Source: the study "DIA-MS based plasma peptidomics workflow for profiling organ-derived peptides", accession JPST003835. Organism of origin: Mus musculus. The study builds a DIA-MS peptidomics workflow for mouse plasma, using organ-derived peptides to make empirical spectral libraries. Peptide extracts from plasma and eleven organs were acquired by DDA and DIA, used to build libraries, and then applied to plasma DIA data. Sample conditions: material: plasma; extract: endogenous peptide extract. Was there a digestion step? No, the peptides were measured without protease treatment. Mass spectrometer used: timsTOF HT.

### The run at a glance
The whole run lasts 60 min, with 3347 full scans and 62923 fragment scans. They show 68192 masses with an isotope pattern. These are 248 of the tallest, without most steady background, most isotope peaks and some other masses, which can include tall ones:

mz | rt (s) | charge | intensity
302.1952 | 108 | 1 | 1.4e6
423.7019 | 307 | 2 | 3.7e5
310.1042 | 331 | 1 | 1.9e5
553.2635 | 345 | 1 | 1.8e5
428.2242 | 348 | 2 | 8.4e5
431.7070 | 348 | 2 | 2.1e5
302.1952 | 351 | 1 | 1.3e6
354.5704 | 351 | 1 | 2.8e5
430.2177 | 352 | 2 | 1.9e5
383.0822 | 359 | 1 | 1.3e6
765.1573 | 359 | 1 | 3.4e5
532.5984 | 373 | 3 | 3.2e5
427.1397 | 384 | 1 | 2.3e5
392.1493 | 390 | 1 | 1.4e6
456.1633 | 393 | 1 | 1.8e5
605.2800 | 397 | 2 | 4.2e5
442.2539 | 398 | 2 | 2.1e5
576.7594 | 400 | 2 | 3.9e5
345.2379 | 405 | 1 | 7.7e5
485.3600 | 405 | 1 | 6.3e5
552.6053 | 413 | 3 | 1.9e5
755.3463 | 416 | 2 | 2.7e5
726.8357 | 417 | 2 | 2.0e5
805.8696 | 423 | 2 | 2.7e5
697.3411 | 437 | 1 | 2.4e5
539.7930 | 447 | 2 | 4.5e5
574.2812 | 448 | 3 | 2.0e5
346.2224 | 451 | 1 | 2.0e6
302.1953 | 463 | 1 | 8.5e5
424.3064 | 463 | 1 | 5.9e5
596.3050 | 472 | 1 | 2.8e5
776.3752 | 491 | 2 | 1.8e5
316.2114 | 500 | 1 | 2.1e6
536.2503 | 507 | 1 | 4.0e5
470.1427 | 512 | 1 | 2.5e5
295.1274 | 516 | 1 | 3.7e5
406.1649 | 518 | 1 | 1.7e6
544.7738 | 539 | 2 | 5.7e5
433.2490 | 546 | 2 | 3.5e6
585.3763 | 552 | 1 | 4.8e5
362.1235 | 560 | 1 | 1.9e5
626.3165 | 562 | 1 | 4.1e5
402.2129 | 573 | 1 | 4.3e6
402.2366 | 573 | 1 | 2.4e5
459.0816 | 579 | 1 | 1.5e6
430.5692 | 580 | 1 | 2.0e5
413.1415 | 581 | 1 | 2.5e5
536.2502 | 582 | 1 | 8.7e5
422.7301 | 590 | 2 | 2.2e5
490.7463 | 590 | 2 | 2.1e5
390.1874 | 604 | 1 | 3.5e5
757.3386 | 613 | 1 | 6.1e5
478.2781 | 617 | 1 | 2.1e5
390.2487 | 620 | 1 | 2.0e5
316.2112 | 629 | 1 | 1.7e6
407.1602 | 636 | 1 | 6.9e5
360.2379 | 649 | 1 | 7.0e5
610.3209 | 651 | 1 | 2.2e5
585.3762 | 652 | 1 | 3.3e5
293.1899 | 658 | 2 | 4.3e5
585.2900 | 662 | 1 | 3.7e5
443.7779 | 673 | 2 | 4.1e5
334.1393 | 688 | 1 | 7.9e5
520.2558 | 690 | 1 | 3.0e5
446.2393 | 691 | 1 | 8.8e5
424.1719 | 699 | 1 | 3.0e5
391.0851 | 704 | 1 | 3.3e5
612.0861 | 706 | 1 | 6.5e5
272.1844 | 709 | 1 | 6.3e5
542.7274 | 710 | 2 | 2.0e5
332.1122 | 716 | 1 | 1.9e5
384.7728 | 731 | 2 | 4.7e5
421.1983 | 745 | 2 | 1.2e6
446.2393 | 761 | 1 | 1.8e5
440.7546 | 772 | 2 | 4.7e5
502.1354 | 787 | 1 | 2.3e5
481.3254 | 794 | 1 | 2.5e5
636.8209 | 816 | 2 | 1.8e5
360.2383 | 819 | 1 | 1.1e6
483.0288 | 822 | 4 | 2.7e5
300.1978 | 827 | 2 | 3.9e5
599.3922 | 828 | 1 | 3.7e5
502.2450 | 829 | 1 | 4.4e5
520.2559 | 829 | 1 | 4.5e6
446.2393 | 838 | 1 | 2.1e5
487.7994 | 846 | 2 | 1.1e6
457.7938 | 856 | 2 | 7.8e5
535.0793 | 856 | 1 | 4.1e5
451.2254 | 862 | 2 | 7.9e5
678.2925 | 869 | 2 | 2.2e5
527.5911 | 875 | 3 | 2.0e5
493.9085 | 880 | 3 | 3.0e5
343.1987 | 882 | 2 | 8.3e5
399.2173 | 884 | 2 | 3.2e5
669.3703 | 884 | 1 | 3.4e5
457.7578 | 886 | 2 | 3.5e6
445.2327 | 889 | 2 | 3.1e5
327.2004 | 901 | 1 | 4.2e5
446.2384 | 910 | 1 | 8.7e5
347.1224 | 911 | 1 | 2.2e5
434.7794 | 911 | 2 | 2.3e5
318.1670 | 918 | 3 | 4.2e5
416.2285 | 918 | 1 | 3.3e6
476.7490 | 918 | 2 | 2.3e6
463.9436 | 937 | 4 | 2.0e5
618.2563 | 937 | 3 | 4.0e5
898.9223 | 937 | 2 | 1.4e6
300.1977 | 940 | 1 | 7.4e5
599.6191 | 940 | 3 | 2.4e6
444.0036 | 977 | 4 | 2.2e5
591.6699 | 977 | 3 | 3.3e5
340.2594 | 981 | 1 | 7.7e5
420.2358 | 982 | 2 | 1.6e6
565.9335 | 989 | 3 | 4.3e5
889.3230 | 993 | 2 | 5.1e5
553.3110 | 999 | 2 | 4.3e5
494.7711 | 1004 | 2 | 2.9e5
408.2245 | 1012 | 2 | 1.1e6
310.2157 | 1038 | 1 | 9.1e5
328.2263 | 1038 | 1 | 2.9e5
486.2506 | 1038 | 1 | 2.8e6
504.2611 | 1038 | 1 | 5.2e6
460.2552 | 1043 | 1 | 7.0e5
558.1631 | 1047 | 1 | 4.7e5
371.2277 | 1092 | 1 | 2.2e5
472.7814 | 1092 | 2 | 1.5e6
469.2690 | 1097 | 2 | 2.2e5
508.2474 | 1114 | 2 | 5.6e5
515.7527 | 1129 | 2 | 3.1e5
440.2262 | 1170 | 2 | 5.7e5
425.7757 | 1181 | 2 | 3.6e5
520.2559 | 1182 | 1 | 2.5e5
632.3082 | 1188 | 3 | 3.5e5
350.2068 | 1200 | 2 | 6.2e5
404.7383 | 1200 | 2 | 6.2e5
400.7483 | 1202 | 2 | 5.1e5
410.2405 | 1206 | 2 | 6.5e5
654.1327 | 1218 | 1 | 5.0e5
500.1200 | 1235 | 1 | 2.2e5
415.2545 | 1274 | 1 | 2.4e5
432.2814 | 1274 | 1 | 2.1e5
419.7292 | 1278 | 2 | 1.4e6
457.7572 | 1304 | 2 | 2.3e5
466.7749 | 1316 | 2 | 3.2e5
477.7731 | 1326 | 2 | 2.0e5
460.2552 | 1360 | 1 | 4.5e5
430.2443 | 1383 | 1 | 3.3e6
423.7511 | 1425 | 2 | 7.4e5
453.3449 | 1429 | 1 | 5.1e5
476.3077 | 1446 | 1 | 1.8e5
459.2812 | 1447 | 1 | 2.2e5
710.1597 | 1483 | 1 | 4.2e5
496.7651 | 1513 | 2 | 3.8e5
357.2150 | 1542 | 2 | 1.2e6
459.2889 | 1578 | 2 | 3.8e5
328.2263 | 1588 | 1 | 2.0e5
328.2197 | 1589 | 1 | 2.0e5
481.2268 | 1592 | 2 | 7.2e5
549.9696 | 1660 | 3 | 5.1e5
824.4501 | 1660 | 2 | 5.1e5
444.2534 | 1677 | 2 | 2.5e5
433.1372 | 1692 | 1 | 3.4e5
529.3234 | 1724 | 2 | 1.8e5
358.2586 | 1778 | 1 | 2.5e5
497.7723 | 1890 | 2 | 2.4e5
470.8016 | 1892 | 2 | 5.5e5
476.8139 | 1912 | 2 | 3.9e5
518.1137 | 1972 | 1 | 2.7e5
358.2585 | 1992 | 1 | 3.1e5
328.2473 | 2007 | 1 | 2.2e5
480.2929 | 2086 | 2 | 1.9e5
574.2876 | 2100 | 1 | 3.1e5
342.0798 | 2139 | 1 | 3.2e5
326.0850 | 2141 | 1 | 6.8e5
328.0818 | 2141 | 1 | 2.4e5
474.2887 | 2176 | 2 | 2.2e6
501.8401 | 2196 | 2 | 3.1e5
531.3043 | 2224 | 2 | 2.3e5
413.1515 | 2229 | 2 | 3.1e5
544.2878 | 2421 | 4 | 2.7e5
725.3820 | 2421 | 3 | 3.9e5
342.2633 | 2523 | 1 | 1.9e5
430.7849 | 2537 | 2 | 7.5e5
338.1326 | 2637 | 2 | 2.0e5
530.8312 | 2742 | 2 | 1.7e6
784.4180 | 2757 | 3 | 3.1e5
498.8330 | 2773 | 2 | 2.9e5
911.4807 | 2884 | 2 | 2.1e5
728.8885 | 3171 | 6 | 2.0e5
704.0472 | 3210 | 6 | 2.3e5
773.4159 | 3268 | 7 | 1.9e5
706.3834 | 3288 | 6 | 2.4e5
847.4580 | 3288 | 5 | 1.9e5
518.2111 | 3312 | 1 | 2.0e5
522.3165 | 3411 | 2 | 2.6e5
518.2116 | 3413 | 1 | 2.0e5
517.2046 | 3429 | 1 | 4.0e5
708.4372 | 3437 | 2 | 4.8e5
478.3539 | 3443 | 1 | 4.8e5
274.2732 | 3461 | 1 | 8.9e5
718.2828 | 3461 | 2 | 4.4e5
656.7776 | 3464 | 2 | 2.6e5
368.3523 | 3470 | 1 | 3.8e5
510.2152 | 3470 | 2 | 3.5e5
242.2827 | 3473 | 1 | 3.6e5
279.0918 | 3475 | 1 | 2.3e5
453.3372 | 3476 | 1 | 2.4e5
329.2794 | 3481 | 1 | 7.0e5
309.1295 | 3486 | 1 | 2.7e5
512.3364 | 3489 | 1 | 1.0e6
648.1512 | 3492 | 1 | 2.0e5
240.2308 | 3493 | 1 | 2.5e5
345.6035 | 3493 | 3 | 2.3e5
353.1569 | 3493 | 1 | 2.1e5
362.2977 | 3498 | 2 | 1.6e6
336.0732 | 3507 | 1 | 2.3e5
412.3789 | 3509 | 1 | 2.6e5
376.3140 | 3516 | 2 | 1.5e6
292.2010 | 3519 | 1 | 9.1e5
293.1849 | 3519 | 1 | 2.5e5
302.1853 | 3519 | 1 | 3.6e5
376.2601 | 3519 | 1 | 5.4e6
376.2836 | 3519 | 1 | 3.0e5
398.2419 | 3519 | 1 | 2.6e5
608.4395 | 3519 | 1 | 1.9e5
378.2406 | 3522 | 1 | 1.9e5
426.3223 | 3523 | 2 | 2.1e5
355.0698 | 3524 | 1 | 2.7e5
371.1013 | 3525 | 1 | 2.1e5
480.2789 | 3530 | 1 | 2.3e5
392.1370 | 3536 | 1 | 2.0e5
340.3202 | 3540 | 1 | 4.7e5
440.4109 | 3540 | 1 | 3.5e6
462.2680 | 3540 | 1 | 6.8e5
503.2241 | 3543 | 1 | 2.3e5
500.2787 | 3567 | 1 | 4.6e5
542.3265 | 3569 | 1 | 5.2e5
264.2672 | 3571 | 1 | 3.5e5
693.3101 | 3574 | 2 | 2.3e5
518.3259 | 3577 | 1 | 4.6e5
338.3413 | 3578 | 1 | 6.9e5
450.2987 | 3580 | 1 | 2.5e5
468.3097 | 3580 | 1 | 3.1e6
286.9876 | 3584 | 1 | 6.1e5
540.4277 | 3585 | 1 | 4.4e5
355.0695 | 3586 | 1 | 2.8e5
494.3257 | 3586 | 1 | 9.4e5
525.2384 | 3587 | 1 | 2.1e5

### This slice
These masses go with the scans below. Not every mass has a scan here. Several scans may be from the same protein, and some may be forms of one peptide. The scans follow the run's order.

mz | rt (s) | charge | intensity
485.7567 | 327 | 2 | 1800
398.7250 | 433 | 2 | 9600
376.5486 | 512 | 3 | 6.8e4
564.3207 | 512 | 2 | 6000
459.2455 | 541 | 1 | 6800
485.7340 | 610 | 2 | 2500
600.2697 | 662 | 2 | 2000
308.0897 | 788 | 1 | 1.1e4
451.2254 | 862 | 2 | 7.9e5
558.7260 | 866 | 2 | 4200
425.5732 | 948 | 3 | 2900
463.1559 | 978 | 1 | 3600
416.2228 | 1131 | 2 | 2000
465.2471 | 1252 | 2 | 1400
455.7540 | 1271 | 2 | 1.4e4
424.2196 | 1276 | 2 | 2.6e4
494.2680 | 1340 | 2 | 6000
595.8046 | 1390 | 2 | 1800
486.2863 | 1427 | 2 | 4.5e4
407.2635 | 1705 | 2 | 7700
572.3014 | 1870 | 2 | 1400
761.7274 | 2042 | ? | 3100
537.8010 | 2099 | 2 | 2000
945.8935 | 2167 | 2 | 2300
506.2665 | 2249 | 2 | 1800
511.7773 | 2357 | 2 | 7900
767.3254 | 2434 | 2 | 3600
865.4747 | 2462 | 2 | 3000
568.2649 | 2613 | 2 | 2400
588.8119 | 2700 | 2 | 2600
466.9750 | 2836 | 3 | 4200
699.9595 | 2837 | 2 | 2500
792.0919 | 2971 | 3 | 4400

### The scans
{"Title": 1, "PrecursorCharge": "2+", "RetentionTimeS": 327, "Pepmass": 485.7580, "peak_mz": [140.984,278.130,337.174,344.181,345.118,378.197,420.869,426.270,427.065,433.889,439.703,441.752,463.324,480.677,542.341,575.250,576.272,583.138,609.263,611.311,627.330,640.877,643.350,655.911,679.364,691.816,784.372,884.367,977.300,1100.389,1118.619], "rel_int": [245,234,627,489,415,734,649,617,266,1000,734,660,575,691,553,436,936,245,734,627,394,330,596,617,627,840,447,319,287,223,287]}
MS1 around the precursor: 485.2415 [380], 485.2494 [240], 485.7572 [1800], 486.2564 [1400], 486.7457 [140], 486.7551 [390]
Peak identities: -
Assignment: no confident match

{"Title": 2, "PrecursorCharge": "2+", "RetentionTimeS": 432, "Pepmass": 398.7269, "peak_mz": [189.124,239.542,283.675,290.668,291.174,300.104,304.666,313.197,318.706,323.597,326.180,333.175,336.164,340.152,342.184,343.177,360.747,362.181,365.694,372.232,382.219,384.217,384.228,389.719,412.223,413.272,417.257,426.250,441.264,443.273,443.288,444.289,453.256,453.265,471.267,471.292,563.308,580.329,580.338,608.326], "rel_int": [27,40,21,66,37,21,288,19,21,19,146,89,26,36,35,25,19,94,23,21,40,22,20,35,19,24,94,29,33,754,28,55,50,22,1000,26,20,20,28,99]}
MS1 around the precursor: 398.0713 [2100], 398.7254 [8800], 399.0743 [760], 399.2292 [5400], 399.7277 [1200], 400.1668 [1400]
Peak identities:
189.124 → y2 +GL
326.180 → y3 +H
313.197 → b3 +RGV
471.267 → b5 +SA
608.326 → b6 +H
304.666 → b6²⁺
333.175 → b7²⁺ +G
382.219 → b4-H2O
453.256 → b5-H2O
443.273 → a5
580.329 → a6
389.719 → prec-H2O²⁺
Assignment: RGVSAHGL
Chance of being right: 85%
Runners-up: RVNTHGI [15%]
The evidence is split between these peptides.
Protein: Methyltransferase-like protein 25B (Mettl25b, Q8BZG5)

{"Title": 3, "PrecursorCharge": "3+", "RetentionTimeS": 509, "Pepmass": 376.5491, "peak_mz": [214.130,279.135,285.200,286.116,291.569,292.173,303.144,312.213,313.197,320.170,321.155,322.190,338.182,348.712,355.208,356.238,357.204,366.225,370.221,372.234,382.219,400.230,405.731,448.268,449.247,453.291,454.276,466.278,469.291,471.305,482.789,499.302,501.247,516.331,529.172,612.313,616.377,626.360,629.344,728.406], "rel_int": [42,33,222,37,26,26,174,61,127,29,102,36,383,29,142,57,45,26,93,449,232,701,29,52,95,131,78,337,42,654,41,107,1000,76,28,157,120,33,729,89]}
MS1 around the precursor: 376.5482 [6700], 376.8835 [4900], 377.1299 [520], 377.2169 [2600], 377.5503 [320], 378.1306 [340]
Peak identities:
338.182 → y2 +RY
501.247 → y3 +Y
629.344 → y4 +K
728.406 → y5 +V
214.130 → b2 +RG
313.197 → b3 +V
400.230 → b4 +S
499.302 → b5 +V
320.170 → y2-H2O
321.155 → y2-NH3
612.313 → y4-NH3
449.247 → y7-NH3²⁺
382.219 → b4-H2O
285.200 → a3
372.234 → a4
471.305 → a5
448.268 → internal-KYR
Assignment: RGVSVKYRY
Chance of being right: 99%
Protein: Glycerophosphocholine phosphodiesterase GPCPD1 (Gpcpd1, Q8C0L9)

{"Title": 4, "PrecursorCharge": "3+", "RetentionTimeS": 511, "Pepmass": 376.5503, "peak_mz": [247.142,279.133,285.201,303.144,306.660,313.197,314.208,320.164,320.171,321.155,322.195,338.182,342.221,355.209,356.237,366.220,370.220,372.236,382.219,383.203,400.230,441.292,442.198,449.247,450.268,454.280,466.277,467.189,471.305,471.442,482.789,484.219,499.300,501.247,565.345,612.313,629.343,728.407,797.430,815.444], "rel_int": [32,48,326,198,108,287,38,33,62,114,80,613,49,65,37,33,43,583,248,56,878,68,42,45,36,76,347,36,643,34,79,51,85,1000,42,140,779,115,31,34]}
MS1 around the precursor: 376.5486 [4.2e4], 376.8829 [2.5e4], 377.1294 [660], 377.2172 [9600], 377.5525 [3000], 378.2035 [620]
Same precursor as scan 3 and at about the same time. The peaks in common include scan 3's b3, b4, b5, y2, y3, y4 and y5.
Peak identities:
338.182 → y2 +RY
501.247 → y3 +Y
629.343 → y4 +K
728.407 → y5 +V
815.444 → y6 +S
313.197 → b3 +RGV
400.230 → b4 +S
499.300 → b5 +V
320.171 → y2-H2O
321.155 → y2-NH3
484.219 → y3-NH3
612.313 → y4-NH3
306.660 → y4-NH3²⁺
797.430 → y6-H2O
449.247 → y7-NH3²⁺
382.219 → b4-H2O
383.203 → b4-NH3
285.201 → a3
372.236 → a4
471.305 → a5
Assignment: RGVSVKYRY
Chance of being right: 99%
Protein: Glycerophosphocholine phosphodiesterase GPCPD1 (Gpcpd1, Q8C0L9)

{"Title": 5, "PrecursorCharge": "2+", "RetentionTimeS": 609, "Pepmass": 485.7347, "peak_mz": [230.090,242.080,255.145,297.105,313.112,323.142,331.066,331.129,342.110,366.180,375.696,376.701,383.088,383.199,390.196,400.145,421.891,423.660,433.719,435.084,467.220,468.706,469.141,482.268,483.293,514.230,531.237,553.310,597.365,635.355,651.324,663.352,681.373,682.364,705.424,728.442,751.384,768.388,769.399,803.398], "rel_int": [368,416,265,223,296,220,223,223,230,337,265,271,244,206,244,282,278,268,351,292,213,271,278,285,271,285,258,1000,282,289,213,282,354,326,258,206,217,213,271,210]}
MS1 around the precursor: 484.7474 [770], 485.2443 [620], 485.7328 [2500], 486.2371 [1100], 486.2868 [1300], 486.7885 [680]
Peak identities:
255.145 → y2 +HV
383.199 → y3 +Q
553.310 → y5 +LG
681.373 → y7 +GA
768.388 → y8 +S
531.237 → b6
366.180 → y3-NH3
751.384 → y8-NH3
375.696 → y8-H2O²⁺
400.145 → b5-H2O
323.142 → internal-GQH
Assignment: SDSGALGQHV
Chance of being right: 99%
Protein: Septin-2 (Septin2, P42208)

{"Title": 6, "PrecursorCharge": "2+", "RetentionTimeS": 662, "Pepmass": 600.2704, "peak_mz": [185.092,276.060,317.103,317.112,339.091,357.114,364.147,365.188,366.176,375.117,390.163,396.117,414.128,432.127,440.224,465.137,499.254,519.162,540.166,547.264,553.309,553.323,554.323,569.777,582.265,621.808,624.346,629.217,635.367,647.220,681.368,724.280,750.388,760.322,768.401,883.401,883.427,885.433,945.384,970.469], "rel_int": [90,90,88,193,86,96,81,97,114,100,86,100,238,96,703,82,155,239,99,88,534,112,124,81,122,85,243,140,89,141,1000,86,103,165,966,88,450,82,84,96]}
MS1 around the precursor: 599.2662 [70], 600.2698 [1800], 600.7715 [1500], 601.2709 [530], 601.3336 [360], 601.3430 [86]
Compared with scan 5, this peptide measures about 229.07 Da heavier. Recurring here: scan 5's y5, y7 and y8. Shifted by that mass: scan 5's b6 to 760.322 (b9 here).
Peak identities:
440.224 → y4
553.309 → y5 +L
624.346 → y6 +A
681.368 → y7 +G
768.401 → y8 +S
883.427 → y9 +D
970.469 → y10 +S
317.112 → b4
519.162 → b6 +DS
647.220 → b8 +GA
760.322 → b9 +L
945.384 → b11 +GQ
366.176 → y3-NH3
750.388 → y8-H2O
414.128 → b5-H2O
629.217 → b8-H2O
375.117 → internal-GDSD
Assignment: GGDSDSGALGQHV
Chance of being right: 99%
Protein: Septin-2 (Septin2, P42208)

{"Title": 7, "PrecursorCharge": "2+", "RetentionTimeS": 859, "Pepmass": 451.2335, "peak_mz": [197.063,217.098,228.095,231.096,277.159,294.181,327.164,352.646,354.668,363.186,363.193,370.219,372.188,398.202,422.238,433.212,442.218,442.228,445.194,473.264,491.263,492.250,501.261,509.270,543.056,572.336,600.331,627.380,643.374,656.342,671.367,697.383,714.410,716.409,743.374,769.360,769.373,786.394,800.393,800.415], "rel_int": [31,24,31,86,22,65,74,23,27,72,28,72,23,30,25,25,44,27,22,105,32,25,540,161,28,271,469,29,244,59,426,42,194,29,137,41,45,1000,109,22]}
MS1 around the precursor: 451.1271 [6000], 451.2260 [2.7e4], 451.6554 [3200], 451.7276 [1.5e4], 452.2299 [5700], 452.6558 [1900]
Peak identities:
231.096 → y2 +DP
370.219 → b4
501.261 → b5 +M
600.331 → b6 +V
671.367 → b7 +A
786.394 → b8 +D
769.360 → b8-NH3
473.264 → a5
572.336 → a6
643.374 → a7
442.228 → prec-H2O²⁺
Assignment: RGVGMVADP
Chance of being right: 99%
Protein: Dolichyl-diphosphooligosaccharide--protein glycosyltransferase 48 kDa subunit (Ddost, O54734)
Looks chimeric with: TGSFSQKF/2 at m/z 451.22, with y2 294.181, y3 422.238, y4 509.270, y5 656.342, y6 743.374, y7 800.393

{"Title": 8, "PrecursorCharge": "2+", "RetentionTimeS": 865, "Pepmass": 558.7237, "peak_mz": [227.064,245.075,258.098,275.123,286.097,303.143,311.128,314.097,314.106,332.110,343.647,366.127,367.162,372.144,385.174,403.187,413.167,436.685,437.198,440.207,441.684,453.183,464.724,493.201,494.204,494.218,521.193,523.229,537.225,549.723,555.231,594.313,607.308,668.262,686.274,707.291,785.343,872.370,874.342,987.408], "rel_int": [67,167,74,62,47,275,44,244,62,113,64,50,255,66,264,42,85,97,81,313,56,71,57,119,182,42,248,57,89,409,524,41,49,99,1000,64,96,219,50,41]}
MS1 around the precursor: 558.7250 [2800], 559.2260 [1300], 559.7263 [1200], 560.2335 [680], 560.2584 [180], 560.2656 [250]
Peak identities:
303.143 → y2 +HF
440.207 → y3 +H
555.231 → y4 +D
686.274 → y5 +M
785.343 → y6 +V
872.370 → y7 +S
436.685 → y7²⁺
987.408 → y8 +D
494.204 → y8²⁺
245.075 → b2 +ED
332.110 → b3 +S
537.225 → y4-H2O
668.262 → y5-H2O
227.064 → b2-H2O
314.097 → b3-H2O
413.167 → b4-H2O
549.723 → prec-H2O²⁺
521.193 → internal-MDHH
Assignment: EDSVMDHHF
Chance of being right: 99%
Protein: SERPINE1 mRNA-binding protein 1 (Serbp1, Q9CY58)

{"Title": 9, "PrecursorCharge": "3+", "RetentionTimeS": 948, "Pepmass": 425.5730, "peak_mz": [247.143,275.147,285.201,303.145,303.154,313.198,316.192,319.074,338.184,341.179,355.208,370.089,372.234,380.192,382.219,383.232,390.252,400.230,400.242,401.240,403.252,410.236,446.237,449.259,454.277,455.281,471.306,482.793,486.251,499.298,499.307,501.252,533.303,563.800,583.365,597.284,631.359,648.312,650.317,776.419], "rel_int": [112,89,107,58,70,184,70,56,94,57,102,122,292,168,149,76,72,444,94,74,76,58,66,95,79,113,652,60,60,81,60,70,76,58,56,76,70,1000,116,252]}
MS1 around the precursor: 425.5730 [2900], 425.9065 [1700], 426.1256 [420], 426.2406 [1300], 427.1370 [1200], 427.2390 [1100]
Relative to scan 4, this peptide measures about 147.07 Da heavier. Shared peaks include that scan's b3, b4 and b5. Shifted by that mass: that scan's y3 to 648.312 (y4 here).
Peak identities:
648.312 → y4
313.198 → b3 +RGV
400.230 → b4 +S
499.298 → b5 +V
380.192 → y5-NH3²⁺
382.219 → b4-H2O
285.201 → a3
372.234 → a4
471.306 → a5
Assignment: RGVSVKYRYF
Chance of being right: 90%
Protein: Glycerophosphocholine phosphodiesterase GPCPD1 (Gpcpd1, Q8C0L9)

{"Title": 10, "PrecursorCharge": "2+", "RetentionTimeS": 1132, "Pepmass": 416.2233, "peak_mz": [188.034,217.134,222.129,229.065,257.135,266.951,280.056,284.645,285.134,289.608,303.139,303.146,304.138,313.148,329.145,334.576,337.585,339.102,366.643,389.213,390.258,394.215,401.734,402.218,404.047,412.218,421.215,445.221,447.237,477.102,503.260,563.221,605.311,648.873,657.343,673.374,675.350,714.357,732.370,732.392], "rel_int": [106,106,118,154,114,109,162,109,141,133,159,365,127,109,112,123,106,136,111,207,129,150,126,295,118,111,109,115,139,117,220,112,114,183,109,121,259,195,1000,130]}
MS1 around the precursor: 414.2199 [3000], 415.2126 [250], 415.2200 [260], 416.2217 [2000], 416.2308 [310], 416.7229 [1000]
Peak identities:
303.146 → y2 +HF
402.218 → y3 +V
503.260 → y4 +T
675.350 → y6 +AT
732.370 → y7 +G
285.134 → y2-H2O
657.343 → y6-H2O
714.357 → y7-H2O
412.218 → b5-H2O
Assignment: VGATTVHF
Chance of being right: 99%
Protein: EPM2A-interacting protein 1 (Epm2aip1, Q8VEH5)

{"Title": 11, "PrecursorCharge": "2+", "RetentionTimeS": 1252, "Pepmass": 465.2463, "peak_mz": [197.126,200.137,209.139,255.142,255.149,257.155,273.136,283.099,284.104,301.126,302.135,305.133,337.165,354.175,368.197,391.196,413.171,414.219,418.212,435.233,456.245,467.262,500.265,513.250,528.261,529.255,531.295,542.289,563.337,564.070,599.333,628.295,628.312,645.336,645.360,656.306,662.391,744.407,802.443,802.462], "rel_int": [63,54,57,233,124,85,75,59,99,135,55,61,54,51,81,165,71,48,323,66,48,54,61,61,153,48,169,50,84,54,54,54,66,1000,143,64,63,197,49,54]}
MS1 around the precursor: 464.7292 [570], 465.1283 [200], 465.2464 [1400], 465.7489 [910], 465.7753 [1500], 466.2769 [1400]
Peak identities:
255.142 → y2 +HV
418.212 → y3 +Y
531.295 → y4 +L
645.336 → y5 +N
744.407 → y6 +V
628.312 → y5-NH3
456.245 → prec-H2O²⁺
391.196 → internal-NLY
528.261 → internal-NLYH
Assignment: GGAVNLYHV
Chance of being right: 99%
Protein: Proteasome subunit beta type-5 (Psmb5, O55234)

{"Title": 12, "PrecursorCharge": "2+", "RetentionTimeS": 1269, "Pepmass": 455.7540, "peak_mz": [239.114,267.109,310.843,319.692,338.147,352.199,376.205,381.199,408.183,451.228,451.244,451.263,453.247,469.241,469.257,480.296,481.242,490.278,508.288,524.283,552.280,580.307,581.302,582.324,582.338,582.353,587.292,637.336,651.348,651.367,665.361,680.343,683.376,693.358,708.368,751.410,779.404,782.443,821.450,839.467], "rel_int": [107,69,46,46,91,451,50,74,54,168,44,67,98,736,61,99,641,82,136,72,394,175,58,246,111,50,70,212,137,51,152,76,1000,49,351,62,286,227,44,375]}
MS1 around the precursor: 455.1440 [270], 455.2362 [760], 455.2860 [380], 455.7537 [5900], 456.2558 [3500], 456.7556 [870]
Peak identities:
469.241 → y4
582.324 → y5 +L
683.376 → y6 +T
782.443 → y7 +V
839.467 → y8 +G
708.368 → b7
779.404 → b8 +A
451.228 → y4-H2O
665.361 → y6-H2O
821.450 → y8-H2O
381.199 → b8-H2O²⁺
751.410 → a8
239.114 → internal-HE-CO
267.109 → internal-HE
338.147 → internal-HEA
352.199 → internal-TLH
481.242 → internal-TLHE
Assignment: AGVTLHEAL
Chance of being right: 99%
Protein: Transketolase (Tkt, P40142) (or a close relative)

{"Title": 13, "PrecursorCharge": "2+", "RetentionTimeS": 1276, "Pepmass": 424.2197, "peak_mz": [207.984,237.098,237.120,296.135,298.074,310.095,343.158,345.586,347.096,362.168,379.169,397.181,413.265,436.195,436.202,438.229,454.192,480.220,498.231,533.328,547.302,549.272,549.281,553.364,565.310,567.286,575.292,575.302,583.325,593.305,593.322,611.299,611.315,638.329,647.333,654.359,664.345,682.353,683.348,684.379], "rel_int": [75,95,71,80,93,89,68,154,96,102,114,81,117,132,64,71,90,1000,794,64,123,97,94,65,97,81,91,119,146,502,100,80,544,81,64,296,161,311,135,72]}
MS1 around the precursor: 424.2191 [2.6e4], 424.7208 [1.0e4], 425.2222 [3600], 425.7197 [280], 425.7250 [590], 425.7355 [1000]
Peak identities:
237.120 → y2 +AF
296.135 → b3 +HGT
397.181 → b4 +T
498.231 → b5 +T
611.315 → b6 +L
682.353 → b7 +A
379.169 → b4-H2O
480.220 → b5-H2O
593.305 → b6-H2O
664.345 → b7-H2O
654.359 → a7
Assignment: HGTTTLAF
Chance of being right: 98%
Protein: Proteasome subunit beta type-5 (Psmb5, O55234) (or a close relative)

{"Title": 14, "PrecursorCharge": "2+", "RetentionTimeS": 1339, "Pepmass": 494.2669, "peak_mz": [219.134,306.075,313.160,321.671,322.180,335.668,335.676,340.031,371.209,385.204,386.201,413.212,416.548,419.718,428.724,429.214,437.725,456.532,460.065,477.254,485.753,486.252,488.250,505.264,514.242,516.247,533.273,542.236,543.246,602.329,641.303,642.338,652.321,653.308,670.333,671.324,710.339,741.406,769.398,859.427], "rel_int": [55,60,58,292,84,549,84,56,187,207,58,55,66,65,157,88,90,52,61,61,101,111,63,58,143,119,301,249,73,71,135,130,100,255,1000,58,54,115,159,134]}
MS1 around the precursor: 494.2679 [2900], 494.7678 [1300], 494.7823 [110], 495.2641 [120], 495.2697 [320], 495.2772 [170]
Peak identities:
219.134 → y2 +SL
602.329 → y5 +FHV
859.427 → y8 +GAE
386.201 → b4
533.273 → b5 +F
670.333 → b6 +H
335.668 → b6²⁺
769.398 → b7 +V
385.204 → b7²⁺
428.724 → b8²⁺ +S
516.247 → b5-NH3
652.321 → b6-H2O
653.308 → b6-NH3
419.718 → b8-H2O²⁺
642.338 → a6
741.406 → a7
485.753 → prec-NH3²⁺
486.252 → prec-NH3²⁺ iso1
Assignment: KGAEFHVSL
Chance of being right: 99%
Protein: U3 small nucleolar RNA-associated protein 6 homolog (Utp6, Q8VCY6)

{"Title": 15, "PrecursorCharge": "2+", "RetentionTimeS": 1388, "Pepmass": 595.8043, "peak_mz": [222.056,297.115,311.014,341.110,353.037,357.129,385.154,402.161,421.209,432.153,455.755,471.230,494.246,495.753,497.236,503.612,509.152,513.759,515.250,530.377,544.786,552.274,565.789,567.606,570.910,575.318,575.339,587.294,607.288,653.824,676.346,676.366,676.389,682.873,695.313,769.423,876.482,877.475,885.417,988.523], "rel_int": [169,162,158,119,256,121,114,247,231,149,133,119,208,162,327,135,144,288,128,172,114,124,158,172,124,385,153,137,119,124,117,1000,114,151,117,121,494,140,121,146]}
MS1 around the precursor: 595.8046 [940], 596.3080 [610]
Peak identities:
575.318 → y5
676.366 → y6 +T
876.482 → y8 +SL
402.161 → b4
515.250 → b5 +L
497.236 → b5-H2O
587.294 → prec-NH3²⁺
Assignment: [Acetyl]-SGQSLTDRITA
Chance of being right: 90%
Protein: Phosphatidylinositol-binding clathrin assembly protein (Picalm, Q7M6Y3)

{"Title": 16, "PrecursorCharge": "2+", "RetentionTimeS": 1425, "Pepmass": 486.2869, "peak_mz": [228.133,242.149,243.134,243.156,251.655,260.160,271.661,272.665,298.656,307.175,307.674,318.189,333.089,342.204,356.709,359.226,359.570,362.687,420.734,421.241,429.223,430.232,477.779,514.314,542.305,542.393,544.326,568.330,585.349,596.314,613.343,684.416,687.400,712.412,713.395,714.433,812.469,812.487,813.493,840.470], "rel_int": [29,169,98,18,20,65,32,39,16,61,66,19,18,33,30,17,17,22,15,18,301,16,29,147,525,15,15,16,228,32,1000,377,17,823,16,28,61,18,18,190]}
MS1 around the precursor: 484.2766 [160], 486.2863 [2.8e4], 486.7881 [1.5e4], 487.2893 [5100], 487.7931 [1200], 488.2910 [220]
Peak identities:
260.160 → y2 +QL
359.226 → y3 +V
429.223 → b4
542.305 → b5 +L
613.343 → b6 +A
307.175 → b6²⁺
712.412 → b7 +V
356.709 → b7²⁺
840.470 → b8 +Q
420.734 → b8²⁺
242.149 → y2-H2O
243.134 → y2-NH3
342.204 → y3-NH3
596.314 → b6-NH3
514.314 → a5
585.349 → a6
684.416 → a7
812.469 → a8
477.779 → prec-NH3²⁺
228.133 → internal-VQ
Assignment: RGSQLAVQL
Chance of being right: 99%
Protein: Angiopoietin-related protein 4 (Angptl4, Q9Z1P8)

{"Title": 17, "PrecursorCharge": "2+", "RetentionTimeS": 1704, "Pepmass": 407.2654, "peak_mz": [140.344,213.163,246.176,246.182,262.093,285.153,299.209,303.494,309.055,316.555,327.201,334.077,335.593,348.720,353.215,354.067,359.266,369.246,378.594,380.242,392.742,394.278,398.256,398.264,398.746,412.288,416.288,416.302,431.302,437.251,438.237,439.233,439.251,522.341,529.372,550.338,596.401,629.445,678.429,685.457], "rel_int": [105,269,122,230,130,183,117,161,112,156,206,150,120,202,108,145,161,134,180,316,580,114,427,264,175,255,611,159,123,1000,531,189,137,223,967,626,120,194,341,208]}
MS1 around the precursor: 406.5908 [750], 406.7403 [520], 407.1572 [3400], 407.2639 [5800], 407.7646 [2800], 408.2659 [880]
Peak identities:
246.182 → y2 +KV
359.266 → y3 +I
416.288 → y4 +G
529.372 → y5 +L
685.457 → y7 +GV
285.153 → b3 +QGV
437.251 → b5-H2O
438.237 → b5-NH3
550.338 → b6-H2O
678.429 → b7-H2O
398.256 → prec-H2O²⁺
299.209 → internal-GIK
327.201 → internal-GVLG
Assignment: QGVLGIKV
Chance of being right: 99%
Protein: Small ribosomal subunit protein uS3 (Rps3, P62908)

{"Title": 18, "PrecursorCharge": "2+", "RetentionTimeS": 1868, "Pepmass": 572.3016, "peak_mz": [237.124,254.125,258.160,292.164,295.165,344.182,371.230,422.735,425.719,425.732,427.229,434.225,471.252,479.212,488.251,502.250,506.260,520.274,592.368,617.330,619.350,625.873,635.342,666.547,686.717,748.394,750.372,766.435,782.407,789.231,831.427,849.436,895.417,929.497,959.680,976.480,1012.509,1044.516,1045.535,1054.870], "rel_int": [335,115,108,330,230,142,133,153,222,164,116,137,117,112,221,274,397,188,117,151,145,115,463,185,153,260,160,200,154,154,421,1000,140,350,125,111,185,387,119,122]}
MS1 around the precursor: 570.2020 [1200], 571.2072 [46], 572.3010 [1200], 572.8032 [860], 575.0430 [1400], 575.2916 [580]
Peak identities:
295.165 → y2 +YL
766.435 → y6
929.497 → y7 +Y
1044.516 → y8 +D
506.260 → b4
619.350 → b5 +L
748.394 → b6 +E
849.436 → b7 +T
1012.509 → b8 +Y
488.251 → b4-H2O
831.427 → b7-H2O
292.164 → internal-YK
344.182 → internal-LET
371.230 → internal-KLE
520.274 → internal-DYKL
Assignment: VDYKLETYL
Chance of being right: 99%
Protein: COP9 signalosome complex subunit 4 (Cops4, O88544)

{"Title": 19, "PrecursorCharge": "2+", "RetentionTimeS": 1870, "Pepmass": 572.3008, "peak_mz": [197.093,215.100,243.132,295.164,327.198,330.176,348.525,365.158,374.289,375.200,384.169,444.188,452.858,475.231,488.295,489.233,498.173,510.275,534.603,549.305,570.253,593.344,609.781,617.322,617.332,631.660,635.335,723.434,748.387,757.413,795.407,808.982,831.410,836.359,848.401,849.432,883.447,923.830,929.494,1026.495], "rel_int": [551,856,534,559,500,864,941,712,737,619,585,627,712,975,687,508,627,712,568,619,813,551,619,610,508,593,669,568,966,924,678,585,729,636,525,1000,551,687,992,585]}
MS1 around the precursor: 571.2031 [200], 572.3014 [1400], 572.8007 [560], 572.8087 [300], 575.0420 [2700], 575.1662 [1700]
The same precursor as scan 18 and at about the same time. Recurring here: scan 18's b6, b7, y2 and y7.
Peak identities:
295.164 → y2 +YL
929.494 → y7
215.100 → b2 +VD
748.387 → b6
849.432 → b7 +T
197.093 → b2-H2O
489.233 → b4-NH3
Assignment: VDYKLETYL
Chance of being right: 90%
Protein: COP9 signalosome complex subunit 4 (Cops4, O88544)

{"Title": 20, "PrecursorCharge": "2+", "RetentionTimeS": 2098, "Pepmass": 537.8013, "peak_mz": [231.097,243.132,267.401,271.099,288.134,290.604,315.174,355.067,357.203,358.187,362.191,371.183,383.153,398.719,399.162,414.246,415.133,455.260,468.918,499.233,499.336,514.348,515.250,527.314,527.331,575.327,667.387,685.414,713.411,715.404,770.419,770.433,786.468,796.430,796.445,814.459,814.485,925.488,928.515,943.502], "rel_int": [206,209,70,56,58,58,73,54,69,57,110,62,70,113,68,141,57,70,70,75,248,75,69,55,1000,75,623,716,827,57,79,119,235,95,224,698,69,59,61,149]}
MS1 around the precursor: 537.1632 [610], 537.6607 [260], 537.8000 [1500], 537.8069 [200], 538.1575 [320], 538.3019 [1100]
Peak identities:
362.191 → y3 +TEL
315.174 → b3 +RGT
414.246 → b4 +V
527.331 → b5 +L
713.411 → b6 +W
814.459 → b7 +T
943.502 → b8 +E
243.132 → y2-H2O
796.445 → b7-H2O
925.488 → b8-H2O
499.336 → a5
685.414 → a6
786.468 → a7
231.097 → internal-TE
288.134 → internal-WT
Assignment: RGTVLWTEL
Chance of being right: 99%
Protein: tRNA (guanosine(18)-2'-O)-methyltransferase TARBP1 (Tarbp1, E9Q368)

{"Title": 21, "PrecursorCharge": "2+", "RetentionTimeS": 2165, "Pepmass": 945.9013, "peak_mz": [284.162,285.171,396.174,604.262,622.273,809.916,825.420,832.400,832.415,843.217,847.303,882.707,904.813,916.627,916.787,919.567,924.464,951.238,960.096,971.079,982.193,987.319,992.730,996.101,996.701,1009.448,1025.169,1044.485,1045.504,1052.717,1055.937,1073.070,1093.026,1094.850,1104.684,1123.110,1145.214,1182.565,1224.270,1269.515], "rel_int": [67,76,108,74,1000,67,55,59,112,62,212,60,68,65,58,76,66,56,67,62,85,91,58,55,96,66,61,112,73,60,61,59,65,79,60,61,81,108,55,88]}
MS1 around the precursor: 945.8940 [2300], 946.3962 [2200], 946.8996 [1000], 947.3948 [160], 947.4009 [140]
Peak identities:
396.174 → y3 +FTE
622.273 → y5 +PE
832.415 → y7 +PL
1044.485 → y9 +PD
847.303 → b7
1269.515 → b11
604.262 → y5-H2O
Assignment: GHYDENMPDPLPEFTE
Chance of being right: 90%
Protein: Collagen alpha-2(V) chain (Col5a2, Q3U962)

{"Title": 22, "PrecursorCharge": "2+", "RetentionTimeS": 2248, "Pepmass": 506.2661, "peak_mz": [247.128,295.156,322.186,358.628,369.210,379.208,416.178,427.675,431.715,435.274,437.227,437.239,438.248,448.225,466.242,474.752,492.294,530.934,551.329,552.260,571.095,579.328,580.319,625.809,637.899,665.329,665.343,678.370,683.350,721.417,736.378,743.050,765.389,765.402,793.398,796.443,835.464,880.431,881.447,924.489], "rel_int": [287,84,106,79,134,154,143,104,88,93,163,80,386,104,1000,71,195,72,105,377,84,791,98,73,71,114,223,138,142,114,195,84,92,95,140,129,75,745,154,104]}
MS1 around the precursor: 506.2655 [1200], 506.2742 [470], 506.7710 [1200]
Peak identities:
247.128 → y2 +DL
683.350 → y5 +HIW
796.443 → y6 +I
924.489 → y8 +GA
466.242 → b5
579.328 → b6 +I
765.402 → b7 +W
880.431 → b8 +D
665.343 → y5-H2O
448.225 → b5-H2O
431.715 → b8-H2O²⁺
438.248 → a5
551.329 → a6
322.186 → internal-AIH
379.208 → internal-GAIH
435.274 → internal-AIHI
437.227 → internal-HIW
552.260 → internal-HIWD
Assignment: SGAIHIWDL
Chance of being right: 99%
Protein: Target of rapamycin complex subunit LST8 (Mlst8, Q9DCJ1)

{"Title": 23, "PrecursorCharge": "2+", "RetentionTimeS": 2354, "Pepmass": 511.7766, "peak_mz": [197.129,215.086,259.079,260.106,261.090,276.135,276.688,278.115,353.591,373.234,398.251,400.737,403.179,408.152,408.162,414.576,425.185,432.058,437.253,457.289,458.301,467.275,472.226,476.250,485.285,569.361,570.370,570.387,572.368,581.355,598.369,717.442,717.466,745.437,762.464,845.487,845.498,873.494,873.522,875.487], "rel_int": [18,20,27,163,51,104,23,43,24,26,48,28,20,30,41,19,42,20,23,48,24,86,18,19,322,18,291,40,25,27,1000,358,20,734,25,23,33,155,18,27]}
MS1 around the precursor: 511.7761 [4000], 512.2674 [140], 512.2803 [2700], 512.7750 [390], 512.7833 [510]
Peak identities:
278.115 → y2 +QM
425.185 → y3 +F
398.251 → b4
485.285 → b5 +S
598.369 → b6 +L
745.437 → b7 +F
873.494 → b8 +Q
437.253 → b8²⁺
260.106 → y2-H2O
261.090 → y2-NH3
408.162 → y3-NH3
467.275 → b5-H2O
457.289 → a5
570.370 → a6
717.442 → a7
845.498 → a8
276.135 → internal-FQ
476.250 → internal-SLFQ
Assignment: RGLASLFQM
Chance of being right: 99%
Protein: Microsomal triglyceride transfer protein large subunit (Mttp, O08601)

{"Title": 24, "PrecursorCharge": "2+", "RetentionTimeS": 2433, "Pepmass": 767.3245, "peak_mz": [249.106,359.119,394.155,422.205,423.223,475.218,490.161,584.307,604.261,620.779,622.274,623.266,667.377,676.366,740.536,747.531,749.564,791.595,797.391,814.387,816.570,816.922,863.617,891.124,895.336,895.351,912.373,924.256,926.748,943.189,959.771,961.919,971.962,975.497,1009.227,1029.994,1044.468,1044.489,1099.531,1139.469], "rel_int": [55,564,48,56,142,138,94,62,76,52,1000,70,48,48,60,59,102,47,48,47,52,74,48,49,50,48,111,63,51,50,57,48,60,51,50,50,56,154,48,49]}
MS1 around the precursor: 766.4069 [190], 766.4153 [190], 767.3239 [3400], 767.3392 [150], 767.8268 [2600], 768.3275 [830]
Relative to scan 21, the neutral mass is about 357.15 Da lighter. Shared peaks include that scan's y5 and y9. Moved by the same mass: scan 21's b7 to 490.161 (b4 here), b11 to 912.373 (b8 here).
Peak identities:
249.106 → y2 +TE
622.274 → y5 +PEF
1044.489 → y9
359.119 → b3 +DEN
490.161 → b4 +M
912.373 → b8
604.261 → y5-H2O
814.387 → y7-H2O
895.351 → b8-NH3
423.223 → internal-PDPL
475.218 → internal-PEFT
584.307 → internal-PLPEF
Assignment: DENMPDPLPEFTE
Chance of being right: 90%
Protein: Collagen alpha-2(V) chain (Col5a2, Q3U962)

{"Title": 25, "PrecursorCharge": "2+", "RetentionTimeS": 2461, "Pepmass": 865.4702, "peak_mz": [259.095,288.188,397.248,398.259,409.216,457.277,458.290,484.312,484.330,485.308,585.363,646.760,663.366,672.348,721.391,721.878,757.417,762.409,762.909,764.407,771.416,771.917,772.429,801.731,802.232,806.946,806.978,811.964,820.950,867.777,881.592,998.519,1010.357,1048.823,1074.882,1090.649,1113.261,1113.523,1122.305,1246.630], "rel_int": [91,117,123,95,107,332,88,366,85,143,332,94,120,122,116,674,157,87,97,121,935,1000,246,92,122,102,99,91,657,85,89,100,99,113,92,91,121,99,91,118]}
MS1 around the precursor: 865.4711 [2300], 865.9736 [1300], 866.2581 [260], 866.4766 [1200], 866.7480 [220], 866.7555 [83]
Peak identities:
288.188 → y3 +VVA
484.312 → y5 +PV
585.363 → y6 +T
457.277 → b4
998.519 → b9
1246.630 → b11 +FT
672.348 → b12²⁺ +P
721.878 → b13²⁺ +V
771.416 → b14²⁺ +V
820.950 → b15²⁺ +V
762.409 → b14-H2O²⁺
762.909 → b14-NH3²⁺
397.248 → internal-TPVV
771.917 → b14²⁺ iso1
Assignment: SKQLPDESLFTPVVVA
Chance of being right: 99%
Protein: Macrophage colony-stimulating factor 1 receptor (Csf1r, P09581)

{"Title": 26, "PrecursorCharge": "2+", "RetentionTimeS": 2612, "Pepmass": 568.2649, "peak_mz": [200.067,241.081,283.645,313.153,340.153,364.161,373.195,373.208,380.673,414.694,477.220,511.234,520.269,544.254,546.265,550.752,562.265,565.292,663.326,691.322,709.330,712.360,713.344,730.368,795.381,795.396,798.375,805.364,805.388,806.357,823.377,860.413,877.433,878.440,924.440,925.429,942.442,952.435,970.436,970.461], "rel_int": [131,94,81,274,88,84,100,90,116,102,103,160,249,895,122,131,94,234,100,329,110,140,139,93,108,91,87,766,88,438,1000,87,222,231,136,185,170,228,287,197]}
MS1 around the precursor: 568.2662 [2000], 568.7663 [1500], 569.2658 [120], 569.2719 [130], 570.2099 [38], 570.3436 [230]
Peak identities:
313.153 → y2 +FF
730.368 → y5 +RFN
877.433 → y6 +F
562.265 → b4
709.330 → b5 +F
823.377 → b6 +N
970.436 → b7 +F
713.344 → y5-NH3
860.413 → y6-NH3
241.081 → b2-H2O
544.254 → b4-H2O
691.322 → b5-H2O
805.364 → b6-H2O
806.357 → b6-NH3
952.435 → b7-H2O
477.220 → b7-NH3²⁺
795.381 → a6
942.442 → a7
878.440 → y6 iso1
Assignment: EEFRFNFF
Chance of being right: 98%
Protein: UPF0488 protein C8orf33 homolog (Q3U6N9)

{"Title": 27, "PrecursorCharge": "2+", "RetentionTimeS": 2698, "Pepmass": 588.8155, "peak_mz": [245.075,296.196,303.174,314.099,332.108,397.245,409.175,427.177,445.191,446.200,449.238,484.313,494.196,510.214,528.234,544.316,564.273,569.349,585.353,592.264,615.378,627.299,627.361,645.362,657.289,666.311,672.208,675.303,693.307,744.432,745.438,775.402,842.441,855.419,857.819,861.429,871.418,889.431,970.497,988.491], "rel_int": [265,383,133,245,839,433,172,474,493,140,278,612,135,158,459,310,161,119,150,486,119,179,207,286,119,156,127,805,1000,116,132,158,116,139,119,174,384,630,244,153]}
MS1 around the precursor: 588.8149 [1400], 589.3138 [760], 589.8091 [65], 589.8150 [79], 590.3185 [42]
Against scan 25, the neutral mass is about 553.31 Da lighter. The peaks in common include scan 25's y5 and y6. Moved by the same mass: scan 25's b11 to 693.307 (b6 here).
Peak identities:
484.313 → y5
585.353 → y6 +T
245.075 → b2 +DE
332.108 → b3 +S
445.191 → b4 +L
592.264 → b5 +F
693.307 → b6 +T
889.431 → b8 +PV
988.491 → b9 +V
314.099 → b3-H2O
427.177 → b4-H2O
675.303 → b6-H2O
871.418 → b8-H2O
970.497 → b9-H2O
861.429 → a8
296.196 → internal-PVV
397.245 → internal-TPVV
449.238 → internal-SLFT
Assignment: DESLFTPVVVA
Chance of being right: 99%
Protein: Macrophage colony-stimulating factor 1 receptor (Csf1r, P09581)

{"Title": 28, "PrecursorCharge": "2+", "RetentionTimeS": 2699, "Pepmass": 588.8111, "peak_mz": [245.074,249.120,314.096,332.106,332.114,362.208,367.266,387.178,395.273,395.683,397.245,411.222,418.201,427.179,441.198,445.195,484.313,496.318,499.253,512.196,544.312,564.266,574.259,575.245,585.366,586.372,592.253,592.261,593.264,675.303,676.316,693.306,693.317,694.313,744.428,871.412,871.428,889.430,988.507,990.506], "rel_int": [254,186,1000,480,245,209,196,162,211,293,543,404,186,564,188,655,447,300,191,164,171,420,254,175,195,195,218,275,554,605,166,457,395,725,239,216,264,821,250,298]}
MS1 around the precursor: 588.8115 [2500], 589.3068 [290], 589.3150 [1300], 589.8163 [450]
The same precursor as scan 27 and at about the same time. Shared peaks include scan 27's b3, b4, b5, b6, b8, b9, y5 and y6.
Peak identities:
484.313 → y5
585.366 → y6 +T
245.074 → b2 +DE
332.106 → b3 +S
445.195 → b4 +L
592.261 → b5 +F
693.306 → b6 +T
889.430 → b8 +PV
988.507 → b9 +V
314.096 → b3-H2O
427.179 → b4-H2O
574.259 → b5-H2O
675.303 → b6-H2O
871.412 → b8-H2O
564.266 → a5
362.208 → internal-LFT
397.245 → internal-TPVV
Assignment: DESLFTPVVVA
Chance of being right: 99%
Protein: Macrophage colony-stimulating factor 1 receptor (Csf1r, P09581)

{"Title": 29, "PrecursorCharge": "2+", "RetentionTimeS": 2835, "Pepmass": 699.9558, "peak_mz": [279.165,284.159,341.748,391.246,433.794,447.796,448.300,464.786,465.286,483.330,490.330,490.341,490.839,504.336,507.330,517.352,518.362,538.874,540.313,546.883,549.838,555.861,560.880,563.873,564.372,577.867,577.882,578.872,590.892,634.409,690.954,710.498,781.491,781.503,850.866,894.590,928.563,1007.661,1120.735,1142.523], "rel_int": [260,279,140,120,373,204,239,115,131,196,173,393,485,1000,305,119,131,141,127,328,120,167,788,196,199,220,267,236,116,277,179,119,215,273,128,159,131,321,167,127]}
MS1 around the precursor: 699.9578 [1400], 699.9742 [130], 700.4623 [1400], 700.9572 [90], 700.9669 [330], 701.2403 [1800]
Peak identities:
279.165 → y2 +FL
284.159 → b3 +SPV
540.313 → b6 +KGA
781.491 → b8 +KL
391.246 → b8²⁺
894.590 → b9 +I
447.796 → b9²⁺
1007.661 → b10 +L
504.336 → b10²⁺
1120.735 → b11 +I
560.880 → b11²⁺
634.409 → b12²⁺ +F
690.954 → prec-H2O²⁺
Assignment: SPVKGAKLILIFL
Chance of being right: 99%
Protein: Lysosome-associated membrane glycoprotein 2 (Lamp2, P17047)

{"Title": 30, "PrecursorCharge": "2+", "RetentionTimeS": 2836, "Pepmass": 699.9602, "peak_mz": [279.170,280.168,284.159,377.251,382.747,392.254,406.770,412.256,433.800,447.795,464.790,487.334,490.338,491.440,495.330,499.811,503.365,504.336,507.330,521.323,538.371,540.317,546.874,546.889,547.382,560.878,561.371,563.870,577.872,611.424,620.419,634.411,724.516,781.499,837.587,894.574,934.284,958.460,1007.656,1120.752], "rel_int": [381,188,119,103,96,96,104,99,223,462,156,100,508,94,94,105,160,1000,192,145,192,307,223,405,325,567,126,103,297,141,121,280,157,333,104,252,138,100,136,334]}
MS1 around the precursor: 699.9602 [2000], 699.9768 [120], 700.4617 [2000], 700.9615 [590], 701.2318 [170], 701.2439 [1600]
Same precursor as scan 29 and at about the same time. Shared peaks include scan 29's b9, b9²⁺, b10, b10²⁺, b11, b11²⁺, b12²⁺ and y2.
Peak identities:
279.170 → y2 +FL
392.254 → y3 +I
284.159 → b3 +SPV
412.256 → b4 +K
540.317 → b6 +GA
781.499 → b8 +KL
894.574 → b9 +I
447.795 → b9²⁺
1007.656 → b10 +L
504.336 → b10²⁺
1120.752 → b11 +I
560.878 → b11²⁺
634.411 → b12²⁺ +F
495.330 → b10-H2O²⁺
Assignment: SPVKGAKLILIFL
Chance of being right: 99%
Protein: Lysosome-associated membrane glycoprotein 2 (Lamp2, P17047)

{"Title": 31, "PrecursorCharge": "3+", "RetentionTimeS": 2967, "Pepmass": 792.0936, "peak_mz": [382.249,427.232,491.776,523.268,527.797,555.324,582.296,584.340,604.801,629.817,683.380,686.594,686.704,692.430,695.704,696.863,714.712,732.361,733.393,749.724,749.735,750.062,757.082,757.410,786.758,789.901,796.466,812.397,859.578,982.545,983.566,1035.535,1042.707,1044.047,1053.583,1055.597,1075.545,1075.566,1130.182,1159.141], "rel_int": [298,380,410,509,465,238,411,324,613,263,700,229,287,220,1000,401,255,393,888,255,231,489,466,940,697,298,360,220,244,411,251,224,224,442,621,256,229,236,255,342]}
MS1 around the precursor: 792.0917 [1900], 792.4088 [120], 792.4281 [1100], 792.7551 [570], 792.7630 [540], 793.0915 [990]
Peak identities:
427.232 → y4
555.324 → y5 +K
683.380 → y6 +Q
796.466 → y7 +I
982.545 → y8 +W
491.776 → y8²⁺
1053.583 → y9 +A
382.249 → b4
523.268 → b10²⁺
604.801 → b11²⁺ +Y
696.863 → b13²⁺ +LA
789.901 → b14²⁺ +W
Assignment: KPGVYTDVANYLAWIQKHIAS
Chance of being right: 90%
Protein: Coagulation factor XII (F12, Q80YC5)

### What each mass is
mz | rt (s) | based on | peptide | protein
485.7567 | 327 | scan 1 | unknown | -
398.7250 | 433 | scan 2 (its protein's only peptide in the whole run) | RGVSAHGL | Mettl25b (rests on one peptide)
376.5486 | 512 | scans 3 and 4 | RGVSVKYRY | Gpcpd1
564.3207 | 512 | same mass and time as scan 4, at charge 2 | RGVSVKYRY | Gpcpd1
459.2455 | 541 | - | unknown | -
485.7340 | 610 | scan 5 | SDSGALGQHV | Septin2
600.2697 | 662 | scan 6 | GGDSDSGALGQHV | Septin2
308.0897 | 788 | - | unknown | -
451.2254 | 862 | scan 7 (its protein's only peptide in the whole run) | RGVGMVADP | Ddost (rests on one peptide)
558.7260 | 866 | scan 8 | EDSVMDHHF | Serbp1
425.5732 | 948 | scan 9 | RGVSVKYRYF | Gpcpd1
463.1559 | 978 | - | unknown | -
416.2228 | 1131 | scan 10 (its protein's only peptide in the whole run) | VGATTVHF | Epm2aip1 (rests on one peptide)
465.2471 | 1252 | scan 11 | GGAVNLYHV | Psmb5
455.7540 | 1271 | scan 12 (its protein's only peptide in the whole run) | AGVTLHEAL | Tkt (or a close relative) (rests on one peptide)
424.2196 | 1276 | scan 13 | HGTTTLAF | Psmb5 (or a close relative)
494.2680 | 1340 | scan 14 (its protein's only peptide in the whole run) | KGAEFHVSL | Utp6 (rests on one peptide)
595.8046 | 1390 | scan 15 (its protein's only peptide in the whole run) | [Acetyl]-SGQSLTDRITA | Picalm (rests on one peptide)
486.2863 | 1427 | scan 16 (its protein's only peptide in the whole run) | RGSQLAVQL | Angptl4 (rests on one peptide)
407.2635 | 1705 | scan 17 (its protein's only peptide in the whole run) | QGVLGIKV | Rps3 (rests on one peptide)
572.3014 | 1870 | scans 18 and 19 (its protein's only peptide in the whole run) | VDYKLETYL | Cops4 (rests on one peptide)
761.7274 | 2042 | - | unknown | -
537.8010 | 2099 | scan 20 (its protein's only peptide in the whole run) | RGTVLWTEL | Tarbp1 (rests on one peptide)
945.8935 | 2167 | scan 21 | GHYDENMPDPLPEFTE | Col5a2
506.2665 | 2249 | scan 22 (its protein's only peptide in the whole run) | SGAIHIWDL | Mlst8 (rests on one peptide)
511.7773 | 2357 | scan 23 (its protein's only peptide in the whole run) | RGLASLFQM | Mttp (rests on one peptide)
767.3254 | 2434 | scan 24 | DENMPDPLPEFTE | Col5a2
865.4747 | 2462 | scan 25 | SKQLPDESLFTPVVVA | Csf1r
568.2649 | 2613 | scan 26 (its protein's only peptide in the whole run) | EEFRFNFF | UPF0488 protein C8orf33 homolog (Q3U6N9) (rests on one peptide)
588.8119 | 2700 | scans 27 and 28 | DESLFTPVVVA | Csf1r
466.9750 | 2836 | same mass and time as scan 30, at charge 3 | SPVKGAKLILIFL | Lamp2
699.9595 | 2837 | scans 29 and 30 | SPVKGAKLILIFL | Lamp2
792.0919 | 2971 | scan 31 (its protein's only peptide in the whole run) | KPGVYTDVANYLAWIQKHIAS | F12 (rests on one peptide)

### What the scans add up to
- Scans 3, 4 and 9: 2 peptides of Glycerophosphocholine phosphodiesterase GPCPD1 (Gpcpd1, Q8C0L9). These scans cover residues 60-69 of its 675 residues.
- Scans 5 and 6: 2 peptides of Septin-2 (Septin2, P42208). These scans cover residues 349-361 of its 361 residues.
- Scans 11 and 13: 2 peptides of Proteasome subunit beta type-5 (Psmb5, O55234). These scans cover residues 58-65 and 230-238 of its 264 residues. 1 of the peptides could also come from a close relative.
- Scans 21 and 24: 2 peptides of Collagen alpha-2(V) chain (Col5a2, Q3U962). These scans cover residues 1236-1251 of its 1497 residues.
- Scans 25, 27 and 28: 2 peptides of Macrophage colony-stimulating factor 1 receptor (Csf1r, P09581). These scans cover residues 504-519 of its 977 residues.